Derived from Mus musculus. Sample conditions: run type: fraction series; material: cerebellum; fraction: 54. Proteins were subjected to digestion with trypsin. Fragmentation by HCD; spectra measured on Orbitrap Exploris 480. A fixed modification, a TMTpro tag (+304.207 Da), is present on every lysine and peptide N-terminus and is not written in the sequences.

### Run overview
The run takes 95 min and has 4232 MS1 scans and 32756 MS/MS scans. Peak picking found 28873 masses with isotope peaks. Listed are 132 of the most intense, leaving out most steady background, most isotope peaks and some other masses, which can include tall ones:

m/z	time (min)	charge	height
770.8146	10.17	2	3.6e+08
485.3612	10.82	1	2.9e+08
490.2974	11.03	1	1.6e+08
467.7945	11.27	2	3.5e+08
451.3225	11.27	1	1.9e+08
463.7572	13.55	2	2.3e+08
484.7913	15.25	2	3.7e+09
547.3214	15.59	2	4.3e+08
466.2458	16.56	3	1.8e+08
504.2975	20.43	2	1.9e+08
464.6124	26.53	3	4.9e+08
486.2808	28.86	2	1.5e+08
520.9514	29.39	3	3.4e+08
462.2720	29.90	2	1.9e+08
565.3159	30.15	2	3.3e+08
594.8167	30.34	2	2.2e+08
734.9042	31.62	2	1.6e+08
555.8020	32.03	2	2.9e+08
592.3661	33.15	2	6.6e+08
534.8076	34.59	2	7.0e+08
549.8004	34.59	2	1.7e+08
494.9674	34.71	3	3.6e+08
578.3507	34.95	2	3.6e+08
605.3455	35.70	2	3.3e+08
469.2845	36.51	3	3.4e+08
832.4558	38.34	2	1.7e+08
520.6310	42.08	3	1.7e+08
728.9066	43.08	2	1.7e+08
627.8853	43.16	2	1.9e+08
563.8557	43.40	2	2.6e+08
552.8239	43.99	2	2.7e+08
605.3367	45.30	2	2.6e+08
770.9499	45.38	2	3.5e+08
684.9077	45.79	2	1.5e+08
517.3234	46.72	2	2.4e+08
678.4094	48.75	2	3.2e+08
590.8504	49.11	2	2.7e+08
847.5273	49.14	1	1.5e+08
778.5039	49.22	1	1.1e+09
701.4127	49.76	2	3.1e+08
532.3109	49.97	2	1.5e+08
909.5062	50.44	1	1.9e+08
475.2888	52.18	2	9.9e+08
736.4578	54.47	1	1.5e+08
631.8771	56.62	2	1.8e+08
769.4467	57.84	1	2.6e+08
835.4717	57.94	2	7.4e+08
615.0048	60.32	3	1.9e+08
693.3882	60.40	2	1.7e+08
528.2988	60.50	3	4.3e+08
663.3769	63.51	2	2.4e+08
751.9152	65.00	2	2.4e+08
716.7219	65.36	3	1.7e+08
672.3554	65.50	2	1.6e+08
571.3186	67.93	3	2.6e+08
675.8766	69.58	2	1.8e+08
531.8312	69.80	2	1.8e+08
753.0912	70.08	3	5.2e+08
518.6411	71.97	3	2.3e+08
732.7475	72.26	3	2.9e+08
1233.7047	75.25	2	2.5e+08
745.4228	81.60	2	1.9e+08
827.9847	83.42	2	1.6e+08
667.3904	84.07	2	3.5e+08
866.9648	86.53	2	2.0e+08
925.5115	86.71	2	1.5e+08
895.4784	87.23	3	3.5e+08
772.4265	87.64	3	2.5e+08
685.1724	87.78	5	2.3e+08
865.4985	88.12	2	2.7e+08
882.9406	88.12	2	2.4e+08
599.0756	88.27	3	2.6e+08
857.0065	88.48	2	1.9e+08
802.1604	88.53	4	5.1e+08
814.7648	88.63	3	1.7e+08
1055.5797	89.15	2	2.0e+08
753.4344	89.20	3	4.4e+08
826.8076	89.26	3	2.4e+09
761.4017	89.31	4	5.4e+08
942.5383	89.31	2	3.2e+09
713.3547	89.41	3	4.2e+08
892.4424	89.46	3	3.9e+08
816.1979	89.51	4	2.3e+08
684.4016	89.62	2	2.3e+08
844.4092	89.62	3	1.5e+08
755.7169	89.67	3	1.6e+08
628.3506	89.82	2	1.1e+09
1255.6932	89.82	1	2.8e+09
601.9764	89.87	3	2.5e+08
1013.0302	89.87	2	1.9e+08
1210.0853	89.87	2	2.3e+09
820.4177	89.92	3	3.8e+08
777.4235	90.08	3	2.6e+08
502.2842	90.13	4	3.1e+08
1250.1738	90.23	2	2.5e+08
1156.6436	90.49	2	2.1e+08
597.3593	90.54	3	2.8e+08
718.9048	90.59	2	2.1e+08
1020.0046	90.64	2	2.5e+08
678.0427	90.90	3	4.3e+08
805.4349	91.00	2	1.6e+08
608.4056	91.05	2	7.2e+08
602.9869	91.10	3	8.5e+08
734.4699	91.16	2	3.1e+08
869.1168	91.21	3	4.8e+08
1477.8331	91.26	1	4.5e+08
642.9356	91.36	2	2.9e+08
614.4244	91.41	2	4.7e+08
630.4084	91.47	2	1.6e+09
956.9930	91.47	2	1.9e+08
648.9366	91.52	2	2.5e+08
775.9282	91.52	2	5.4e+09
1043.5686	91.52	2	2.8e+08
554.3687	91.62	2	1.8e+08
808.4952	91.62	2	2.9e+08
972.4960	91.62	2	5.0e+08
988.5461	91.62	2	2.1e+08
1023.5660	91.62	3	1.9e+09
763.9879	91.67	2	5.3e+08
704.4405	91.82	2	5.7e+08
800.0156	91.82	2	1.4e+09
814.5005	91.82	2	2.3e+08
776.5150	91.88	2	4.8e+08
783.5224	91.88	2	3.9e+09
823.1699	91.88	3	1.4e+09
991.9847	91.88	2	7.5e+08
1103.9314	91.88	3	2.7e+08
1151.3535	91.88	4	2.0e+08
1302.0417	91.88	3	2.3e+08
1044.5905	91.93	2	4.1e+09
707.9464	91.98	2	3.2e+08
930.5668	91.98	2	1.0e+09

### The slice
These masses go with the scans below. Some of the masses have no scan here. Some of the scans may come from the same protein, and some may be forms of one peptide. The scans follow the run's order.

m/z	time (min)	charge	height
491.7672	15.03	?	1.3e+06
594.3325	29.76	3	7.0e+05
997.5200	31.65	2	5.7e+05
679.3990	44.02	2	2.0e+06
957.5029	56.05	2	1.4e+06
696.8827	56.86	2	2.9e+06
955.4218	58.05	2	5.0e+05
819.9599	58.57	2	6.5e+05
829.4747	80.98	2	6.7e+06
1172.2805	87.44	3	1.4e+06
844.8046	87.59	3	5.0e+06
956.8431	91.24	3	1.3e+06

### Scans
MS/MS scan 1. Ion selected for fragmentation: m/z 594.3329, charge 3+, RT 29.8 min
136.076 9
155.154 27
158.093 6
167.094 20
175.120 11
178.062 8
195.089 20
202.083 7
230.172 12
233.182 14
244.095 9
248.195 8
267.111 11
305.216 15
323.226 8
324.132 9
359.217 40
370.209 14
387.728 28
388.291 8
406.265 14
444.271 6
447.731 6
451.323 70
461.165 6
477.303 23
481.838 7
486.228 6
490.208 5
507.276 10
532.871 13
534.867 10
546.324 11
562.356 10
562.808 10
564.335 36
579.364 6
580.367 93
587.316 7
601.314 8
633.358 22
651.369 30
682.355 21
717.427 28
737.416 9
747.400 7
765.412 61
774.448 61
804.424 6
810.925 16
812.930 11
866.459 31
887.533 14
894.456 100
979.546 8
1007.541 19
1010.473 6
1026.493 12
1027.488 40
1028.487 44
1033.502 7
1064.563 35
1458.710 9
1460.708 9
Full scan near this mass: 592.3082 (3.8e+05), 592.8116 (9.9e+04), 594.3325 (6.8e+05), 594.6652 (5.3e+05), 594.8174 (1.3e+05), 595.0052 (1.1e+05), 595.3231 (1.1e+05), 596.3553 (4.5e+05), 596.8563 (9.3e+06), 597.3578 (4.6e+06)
Annotation: 894.456 is b6, 580.367 is y2, 451.323 is y1, 765.412 is b5, 774.448 is y4, 359.217 is y3 2+, 564.335 is b3, 1064.563 is b8, 866.459 is a6, 651.369 is b4, 717.427 is y3, 387.728 is y4 2+, 477.303 is b2, 633.358 is b4-H2O, 195.089 is int. GH, 167.094 is int. GH-CO, 1007.541 is b7, 305.216 is intact tag, 887.533 is y5, 406.265 is b1, 267.111 is int. HE, 546.324 is b3-H2O, 562.356 is y2-H2O, 244.095 is int. NE, 324.132 is int. GHE, 737.416 is a5, 601.314 is b9 2+, 979.546 is a7, 202.083 is int. SN, 747.400 is b5-H2O, 444.271 is y5 2+
Peptide matches:
  TASSNEIGHEK, probability 0.99
Protein: RIKEN cDNA 2900026A02 gene (2900026A02Rik, A0A1B0GR85)

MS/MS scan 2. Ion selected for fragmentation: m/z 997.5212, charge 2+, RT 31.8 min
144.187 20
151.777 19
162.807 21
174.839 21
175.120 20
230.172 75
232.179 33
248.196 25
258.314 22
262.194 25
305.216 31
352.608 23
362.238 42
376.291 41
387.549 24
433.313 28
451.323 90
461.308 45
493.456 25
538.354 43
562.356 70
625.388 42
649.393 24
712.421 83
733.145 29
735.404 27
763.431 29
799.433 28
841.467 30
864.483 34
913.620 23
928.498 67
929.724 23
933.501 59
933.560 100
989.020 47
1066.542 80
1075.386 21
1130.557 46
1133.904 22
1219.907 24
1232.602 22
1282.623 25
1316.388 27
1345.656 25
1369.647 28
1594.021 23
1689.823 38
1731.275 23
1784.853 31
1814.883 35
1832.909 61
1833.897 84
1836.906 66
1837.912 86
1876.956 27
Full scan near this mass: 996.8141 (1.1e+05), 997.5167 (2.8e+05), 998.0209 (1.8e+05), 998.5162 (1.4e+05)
Annotation: 451.323 is y1, 712.421 is y4, 1066.542 is b8, 562.356 is b3, 928.498 is y6, 933.501 is b7-H2O, 1130.557 is y8, 461.308 is b2, 538.354 is y2, 625.388 is y3, 362.238 is b1, 864.483 is b6, 305.216 is intact tag, 841.467 is y5, 763.431 is b5, 433.313 is a2, 1369.647 is b11, 1345.656 is y10, 1282.623 is b10, 649.393 is b4
Peptide matches:
  GVTSNTSDSESSSK, probability 0.99
Protein: Disks large homolog 3 (Dlg3, P70175)

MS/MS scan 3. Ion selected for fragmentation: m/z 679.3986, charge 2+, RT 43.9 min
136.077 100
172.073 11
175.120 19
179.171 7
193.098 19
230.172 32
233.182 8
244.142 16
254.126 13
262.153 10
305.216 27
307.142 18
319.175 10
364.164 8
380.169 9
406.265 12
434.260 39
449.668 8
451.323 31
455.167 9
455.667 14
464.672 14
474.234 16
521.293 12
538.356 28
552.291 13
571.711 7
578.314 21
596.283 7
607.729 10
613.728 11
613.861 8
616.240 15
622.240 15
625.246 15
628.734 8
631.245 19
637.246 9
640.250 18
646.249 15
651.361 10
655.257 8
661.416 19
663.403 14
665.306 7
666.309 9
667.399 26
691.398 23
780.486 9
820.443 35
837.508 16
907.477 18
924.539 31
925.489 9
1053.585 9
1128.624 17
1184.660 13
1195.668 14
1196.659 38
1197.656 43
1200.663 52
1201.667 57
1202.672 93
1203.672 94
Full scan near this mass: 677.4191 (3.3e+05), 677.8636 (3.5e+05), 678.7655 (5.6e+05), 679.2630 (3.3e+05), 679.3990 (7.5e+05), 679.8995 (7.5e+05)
Annotation: 434.260 is b1, 820.443 is b5, 451.323 is y1, 924.539 is y6, 538.356 is y2, 305.216 is intact tag, 667.399 is y3, 691.398 is b4, 578.314 is b3, 907.477 is b6, 837.508 is y5, 663.403 is a4, 406.265 is a1, 521.293 is b2, 780.486 is y4
Peptide matches:
  ESGLESK, probability 0.99
Protein: Cyclin-dependent kinase 12 (Cdk12, Q14AX6)

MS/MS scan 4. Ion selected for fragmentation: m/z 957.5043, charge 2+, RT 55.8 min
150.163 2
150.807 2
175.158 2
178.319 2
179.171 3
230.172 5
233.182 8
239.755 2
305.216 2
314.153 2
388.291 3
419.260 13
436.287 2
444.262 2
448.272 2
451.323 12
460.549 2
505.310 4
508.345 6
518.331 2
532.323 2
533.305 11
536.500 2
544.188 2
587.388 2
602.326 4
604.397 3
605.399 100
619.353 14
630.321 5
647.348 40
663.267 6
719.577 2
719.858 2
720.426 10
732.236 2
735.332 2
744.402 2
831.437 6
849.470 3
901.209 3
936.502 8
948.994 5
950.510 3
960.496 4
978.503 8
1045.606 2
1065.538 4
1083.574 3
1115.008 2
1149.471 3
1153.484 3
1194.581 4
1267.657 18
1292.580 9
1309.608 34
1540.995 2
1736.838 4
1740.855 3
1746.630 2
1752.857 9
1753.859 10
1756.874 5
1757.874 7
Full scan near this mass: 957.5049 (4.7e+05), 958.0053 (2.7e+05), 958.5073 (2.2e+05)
Annotation: 605.399 is y3, 647.348 is b3, 1309.608 is b9, 1267.657 is y9, 619.353 is a3, 419.260 is b1, 451.323 is y1, 533.305 is b2, 720.426 is y4, 1292.580 is b9-NH3, 978.503 is b6, 936.502 is y6, 663.267 is int. PSFSED, 831.437 is b5, 508.345 is y2, 948.994 is precursor-NH3 2+, 630.321 is b3-NH3, 1194.581 is b8, 1065.538 is b7, 960.496 is b6-H2O, 505.310 is a2, 950.510 is a6, 1083.574 is y7, 849.470 is y5, 305.216 is intact tag, 587.388 is y3-H2O, 744.402 is b4
Peptide matches:
  NNNPSFSEDPGK, probability 0.99
Protein: Gag-Pol polyprotein (gag-pro-pol, G4V4Z1)

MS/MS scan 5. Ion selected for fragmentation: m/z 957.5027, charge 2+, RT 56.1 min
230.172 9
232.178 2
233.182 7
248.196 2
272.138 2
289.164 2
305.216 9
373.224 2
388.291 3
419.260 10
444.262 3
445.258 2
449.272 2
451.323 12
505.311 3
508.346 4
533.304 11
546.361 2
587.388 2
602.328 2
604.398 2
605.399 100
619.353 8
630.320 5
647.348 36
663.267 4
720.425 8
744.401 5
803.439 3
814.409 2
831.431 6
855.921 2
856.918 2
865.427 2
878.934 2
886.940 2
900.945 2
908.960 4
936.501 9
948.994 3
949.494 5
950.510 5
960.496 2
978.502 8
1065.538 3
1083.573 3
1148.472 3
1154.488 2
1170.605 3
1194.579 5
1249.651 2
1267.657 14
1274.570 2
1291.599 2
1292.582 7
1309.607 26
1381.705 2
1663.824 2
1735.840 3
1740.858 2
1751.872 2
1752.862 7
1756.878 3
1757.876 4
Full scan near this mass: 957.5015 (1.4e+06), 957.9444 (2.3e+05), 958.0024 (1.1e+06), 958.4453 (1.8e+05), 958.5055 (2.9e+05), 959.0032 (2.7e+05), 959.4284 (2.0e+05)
The same precursor as scan 4 and at about the same time. Shared peaks include that scan's b9, y1, y2, y3, y4, y6, y7 and y9.
Annotation: 605.399 is y3, 647.348 is b3, 1309.607 is b9, 1267.657 is y9, 451.323 is y1, 533.304 is b2, 419.260 is b1, 936.501 is y6, 305.216 is intact tag, 619.353 is a3, 720.425 is y4, 978.502 is b6, 1292.582 is b9-NH3, 831.431 is b5, 950.510 is a6, 1194.579 is b8, 630.320 is b3-NH3, 744.401 is b4, 949.494 is precursor-NH3 2+ iso1, 663.267 is int. PSFSED, 508.346 is y2, 505.311 is a2, 1083.573 is y7, 803.439 is a5, 1065.538 is b7, 948.994 is precursor-NH3 2+, 1170.605 is y8, 1291.599 is b9-H2O, 960.496 is b6-H2O, 814.409 is b5-NH3, 1381.705 is y10, 1249.651 is y9-H2O, 587.388 is y3-H2O
Peptide matches:
  NNNPSFSEDPGK, probability 0.99
Protein: Gag-Pol polyprotein (gag-pro-pol, G4V4Z1)

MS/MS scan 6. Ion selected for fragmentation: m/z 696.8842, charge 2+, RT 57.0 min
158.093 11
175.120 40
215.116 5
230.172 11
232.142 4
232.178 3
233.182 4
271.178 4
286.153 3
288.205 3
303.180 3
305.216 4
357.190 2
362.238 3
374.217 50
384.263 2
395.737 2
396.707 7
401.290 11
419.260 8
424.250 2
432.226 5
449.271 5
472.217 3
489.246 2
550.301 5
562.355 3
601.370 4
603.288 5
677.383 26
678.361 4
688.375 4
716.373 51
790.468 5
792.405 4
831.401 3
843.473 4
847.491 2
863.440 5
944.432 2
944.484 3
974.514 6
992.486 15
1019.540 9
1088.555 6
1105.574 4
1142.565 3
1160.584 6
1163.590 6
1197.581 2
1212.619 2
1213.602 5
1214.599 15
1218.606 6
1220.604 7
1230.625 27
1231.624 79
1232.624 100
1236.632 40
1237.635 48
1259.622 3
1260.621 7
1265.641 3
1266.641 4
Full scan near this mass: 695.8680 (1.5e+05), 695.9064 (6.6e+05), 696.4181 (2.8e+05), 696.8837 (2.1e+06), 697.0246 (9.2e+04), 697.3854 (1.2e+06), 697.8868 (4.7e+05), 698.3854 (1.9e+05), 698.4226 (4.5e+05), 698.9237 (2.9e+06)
Annotation: 175.120 is y1, 992.486 is b6, 401.290 is y3, 158.093 is y1-NH3, 419.260 is b1, 974.514 is y8, 550.301 is b2, 863.440 is b5, 271.178 is y2-NH3, 1105.574 is b7, 305.216 is intact tag, 678.361 is b3, 601.370 is y5, 688.375 is precursor-NH3 2+, 843.473 is y7, 792.405 is b4, 288.205 is y2, 384.263 is y3-NH3
Peptide matches:
  NMQNAEIIR, probability 0.90
Protein: Cohesin subunit SA-1 (Stag1, Q9D3E6)

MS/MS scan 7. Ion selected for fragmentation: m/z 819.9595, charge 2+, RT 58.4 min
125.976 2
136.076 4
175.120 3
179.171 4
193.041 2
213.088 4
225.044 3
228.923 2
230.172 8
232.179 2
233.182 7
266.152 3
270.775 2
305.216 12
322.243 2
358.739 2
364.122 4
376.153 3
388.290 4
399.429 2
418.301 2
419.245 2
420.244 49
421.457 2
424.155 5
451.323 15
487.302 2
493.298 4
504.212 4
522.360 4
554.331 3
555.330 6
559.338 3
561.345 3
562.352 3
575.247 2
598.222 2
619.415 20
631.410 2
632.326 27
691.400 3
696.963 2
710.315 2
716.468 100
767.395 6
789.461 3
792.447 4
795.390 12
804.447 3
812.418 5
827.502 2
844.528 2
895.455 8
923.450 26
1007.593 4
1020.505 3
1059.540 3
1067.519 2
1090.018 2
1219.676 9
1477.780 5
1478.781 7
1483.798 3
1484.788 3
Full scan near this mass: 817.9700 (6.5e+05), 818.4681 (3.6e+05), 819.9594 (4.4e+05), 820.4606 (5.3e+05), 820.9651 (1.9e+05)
Annotation: 716.468 is y4, 420.244 is b1, 632.326 is b3, 923.450 is b5, 619.415 is y3, 451.323 is y1, 305.216 is intact tag, 795.390 is b4, 1219.676 is y8, 895.455 is a5, 767.395 is a4, 522.360 is y2, 136.076 is imm Y, 504.212 is int. PDYQ, 1007.593 is y6, 213.088 is int. PD, 376.153 is int. PDY, 266.152 is int. PPA, 1020.505 is b6, 358.739 is y4 2+, 827.502 is y5-NH3, 844.528 is y5
Peptide matches:
  DPDYQPPAK, probability 0.99
Protein: Transcriptional repressor CTCF (Ctcf, Q61164)

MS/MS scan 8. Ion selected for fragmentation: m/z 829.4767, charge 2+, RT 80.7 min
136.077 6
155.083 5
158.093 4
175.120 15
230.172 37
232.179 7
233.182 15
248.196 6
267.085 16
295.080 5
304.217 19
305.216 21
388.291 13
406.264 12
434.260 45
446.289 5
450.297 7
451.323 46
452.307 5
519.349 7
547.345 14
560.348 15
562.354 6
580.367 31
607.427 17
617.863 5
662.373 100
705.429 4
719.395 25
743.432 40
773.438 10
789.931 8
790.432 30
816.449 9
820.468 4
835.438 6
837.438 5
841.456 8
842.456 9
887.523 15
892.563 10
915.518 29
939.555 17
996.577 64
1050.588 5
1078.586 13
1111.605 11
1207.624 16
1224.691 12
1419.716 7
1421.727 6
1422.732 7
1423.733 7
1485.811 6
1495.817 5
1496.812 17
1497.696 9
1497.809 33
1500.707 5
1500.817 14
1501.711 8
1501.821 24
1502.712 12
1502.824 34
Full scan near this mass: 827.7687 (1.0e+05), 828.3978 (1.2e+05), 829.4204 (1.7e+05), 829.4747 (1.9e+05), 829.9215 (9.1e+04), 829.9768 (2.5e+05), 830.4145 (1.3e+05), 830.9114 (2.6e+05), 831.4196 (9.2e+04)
Annotation: 662.373 is b3, 996.577 is y6, 451.323 is y1, 434.260 is b1, 743.432 is y3, 580.367 is y2, 915.518 is b6, 719.395 is b4, 305.216 is intact tag, 939.555 is y5, 1207.624 is b8, 887.523 is a6, 547.345 is b2, 1078.586 is b7, 406.264 is a1, 1224.691 is y8, 1111.605 is y7, 816.449 is b5, 519.349 is a2, 136.077 is imm Y, 562.354 is y2-H2O, 1050.588 is a7, 155.083 is int. GP, 820.468 is precursor-H2O 2+
Peptide matches:
  ELDGPVYEK, probability 0.99
Protein: SLIT-ROBO Rho GTPase-activating protein 1 (Srgap1, Q91Z69)

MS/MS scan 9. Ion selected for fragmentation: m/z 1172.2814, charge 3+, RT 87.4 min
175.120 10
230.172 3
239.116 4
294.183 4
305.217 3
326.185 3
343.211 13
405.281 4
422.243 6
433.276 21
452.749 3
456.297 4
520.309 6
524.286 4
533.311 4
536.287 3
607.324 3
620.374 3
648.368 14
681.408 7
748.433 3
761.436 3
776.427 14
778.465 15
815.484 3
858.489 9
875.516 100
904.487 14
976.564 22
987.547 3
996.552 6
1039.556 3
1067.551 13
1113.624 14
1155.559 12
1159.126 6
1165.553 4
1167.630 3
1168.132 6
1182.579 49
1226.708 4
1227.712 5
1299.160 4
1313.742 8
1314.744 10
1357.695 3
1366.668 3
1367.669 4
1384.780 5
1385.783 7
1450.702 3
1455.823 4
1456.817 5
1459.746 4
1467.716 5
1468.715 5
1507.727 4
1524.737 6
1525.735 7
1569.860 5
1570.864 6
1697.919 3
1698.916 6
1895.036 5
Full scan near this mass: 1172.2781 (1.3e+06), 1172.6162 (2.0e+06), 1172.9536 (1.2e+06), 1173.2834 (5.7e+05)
Annotation: 875.516 is y8, 1182.579 is b7, 976.564 is y9, 433.276 is b1, 778.465 is y7, 1113.624 is y10, 776.427 is b4, 904.487 is b5, 648.368 is b3, 1067.551 is b6, 343.211 is y3, 175.120 is y1, 1314.744 is y12 iso1, 858.489 is y8-NH3, 1313.742 is y12, 1525.735 is b11 iso1, 1385.783 is y13 iso1, 681.408 is y6, 1524.737 is b11, 422.243 is int. PPVQ, 1570.864 is y15 iso1, 520.309 is b2, 1698.916 is y16 iso1, 1456.817 is y14 iso1, 1384.780 is y13, 1569.860 is y15, 1227.712 is y11 iso1, 1468.715 is b10 iso1, 1467.716 is b10, 294.183 is int. PPV, 1165.553 is b7-NH3, 456.297 is y4, 239.116 is int. HT, 1367.669 is b9 iso1, 533.311 is int. PPPQL, 1455.823 is y14, 405.281 is a1, 1226.708 is y11, 1697.919 is y16, 607.324 is int. PPVQNA, 1366.668 is b9, 305.217 is intact tag, 1039.556 is a6, 761.436 is y7-NH3, 987.547 is y19-NH3 2+, 748.433 is a4, 326.185 is y3-NH3, 620.374 is a3, 536.287 is int. PPVQN
Peptide matches:
  QSQQQYDPSTGPPVQNAASLHTPPPQLPAR, probability 0.99
Protein: E1A-binding protein p400 (Ep400, Q8CHI8)

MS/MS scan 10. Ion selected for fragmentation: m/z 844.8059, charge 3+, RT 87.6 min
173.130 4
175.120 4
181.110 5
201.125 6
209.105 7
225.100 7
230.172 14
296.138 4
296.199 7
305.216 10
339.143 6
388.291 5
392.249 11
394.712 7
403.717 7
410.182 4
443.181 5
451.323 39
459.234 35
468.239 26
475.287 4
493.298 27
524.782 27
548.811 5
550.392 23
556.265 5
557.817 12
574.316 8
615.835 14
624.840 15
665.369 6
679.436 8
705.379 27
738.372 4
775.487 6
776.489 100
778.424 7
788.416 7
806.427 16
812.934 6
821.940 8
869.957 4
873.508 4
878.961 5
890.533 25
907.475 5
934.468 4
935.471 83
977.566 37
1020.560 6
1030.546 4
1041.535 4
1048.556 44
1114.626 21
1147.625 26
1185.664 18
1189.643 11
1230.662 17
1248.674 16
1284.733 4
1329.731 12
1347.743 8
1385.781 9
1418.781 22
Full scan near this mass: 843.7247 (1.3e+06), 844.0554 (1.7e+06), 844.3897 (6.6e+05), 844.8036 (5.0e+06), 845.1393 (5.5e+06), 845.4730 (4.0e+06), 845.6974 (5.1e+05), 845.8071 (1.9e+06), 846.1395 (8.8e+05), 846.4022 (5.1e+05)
Annotation: 776.489 is y4, 935.471 is b6, 1048.556 is b7, 451.323 is y1, 977.566 is y6, 493.298 is b2, 705.379 is b4, 1147.625 is b8, 890.533 is y5, 550.392 is y2, 1418.781 is b11, 1114.626 is y7, 1185.664 is y8, 1230.662 is b9-H2O, 1248.674 is b9, 806.427 is b5, 557.817 is y7 2+, 1329.731 is b10-H2O, 392.249 is b1, 305.216 is intact tag, 1385.781 is y10, 679.436 is y3, 821.940 is b13 2+, 1347.743 is b10, 225.100 is int. HS, 788.416 is b5-H2O, 209.105 is int. AH, 778.424 is b12 2+, 339.143 is int. HSN, 1020.560 is y16 2+, 201.125 is int. VT, 812.934 is b13-H2O 2+, 907.475 is a6, 878.961 is b14 2+, 181.110 is int. AH-CO, 548.811 is y7-H2O 2+, 443.181 is int. PDTE, 556.265 is int. PDTEL, 475.287 is b2-H2O, 873.508 is y5-NH3, 296.138 is int. AHS, 869.957 is b14-H2O 2+, 1030.546 is b7-H2O, 1284.733 is y9, 410.182 is int. AHSN, 173.130 is int. VT-CO
Peptide matches:
  STPDTELVTVAHSNPEVK, probability 0.99
Protein: Cyclin-dependent kinase 12 (Cdk12, Q14AX6)

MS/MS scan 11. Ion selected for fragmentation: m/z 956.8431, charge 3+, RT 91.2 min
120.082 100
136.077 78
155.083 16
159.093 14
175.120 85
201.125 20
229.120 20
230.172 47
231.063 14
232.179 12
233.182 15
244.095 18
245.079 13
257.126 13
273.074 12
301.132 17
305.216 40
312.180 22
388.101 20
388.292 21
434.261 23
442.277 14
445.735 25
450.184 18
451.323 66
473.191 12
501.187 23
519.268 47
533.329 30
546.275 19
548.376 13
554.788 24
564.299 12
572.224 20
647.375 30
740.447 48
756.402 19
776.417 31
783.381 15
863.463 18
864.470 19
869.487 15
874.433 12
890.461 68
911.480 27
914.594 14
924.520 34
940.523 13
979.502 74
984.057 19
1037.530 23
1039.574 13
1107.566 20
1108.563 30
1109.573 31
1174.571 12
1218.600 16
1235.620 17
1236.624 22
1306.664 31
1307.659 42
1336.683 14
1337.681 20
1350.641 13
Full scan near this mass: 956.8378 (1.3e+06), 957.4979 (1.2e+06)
Annotation: 120.082 is imm F, 175.120 is y1, 979.502 is y8, 890.461 is b5, 1307.659 is y11 iso1, 305.216 is intact tag, 1306.664 is y11, 776.417 is b4, 1109.573 is b7 iso1, 647.375 is b3, 1108.563 is b7, 533.329 is b2, 1037.530 is b6, 434.261 is b1, 1236.624 is y10 iso1, 312.180 is y2, 1337.681 is b9 iso1, 1107.566 is y9, 1235.620 is y10, 1218.600 is y10-NH3, 783.381 is y6, 1336.683 is b9
Peptide matches:
  EVNENFAIDLIAQQPVNEVEHR, probability 0.99
Protein: NADH dehydrogenase [ubiquinone] iron-sulfur protein 6, mitochondrial (Ndufs6, P52503)

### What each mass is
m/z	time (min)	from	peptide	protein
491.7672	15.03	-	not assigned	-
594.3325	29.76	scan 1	TASSNEIGHEK	RIKEN cDNA 2900026A02 gene (A0A1B0GR85)
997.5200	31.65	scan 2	GVTSNTSDSESSSK	Dlg3
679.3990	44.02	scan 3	ESGLESK	Cdk12
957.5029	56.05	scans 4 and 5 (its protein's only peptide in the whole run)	NNNPSFSEDPGK	gag-pro-pol (rests on one peptide)
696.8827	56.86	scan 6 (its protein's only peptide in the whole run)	NMQNAEIIR	Stag1 (rests on one peptide)
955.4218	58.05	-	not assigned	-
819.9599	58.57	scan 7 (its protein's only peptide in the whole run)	DPDYQPPAK	Ctcf (rests on one peptide)
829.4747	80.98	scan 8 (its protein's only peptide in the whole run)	ELDGPVYEK	Srgap1 (rests on one peptide)
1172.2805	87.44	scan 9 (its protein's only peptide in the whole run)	QSQQQYDPSTGPPVQNAASLHTPPPQLPAR	Ep400 (rests on one peptide)
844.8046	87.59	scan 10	STPDTELVTVAHSNPEVK	Cdk12
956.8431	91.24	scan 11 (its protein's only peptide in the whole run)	EVNENFAIDLIAQQPVNEVEHR	Ndufs6 (rests on one peptide)

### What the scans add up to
- Scans 3 and 10: 2 peptides of Cyclin-dependent kinase 12 (Cdk12, Q14AX6). These scans cover residues 436-442 and 453-470 of its 1484 residues.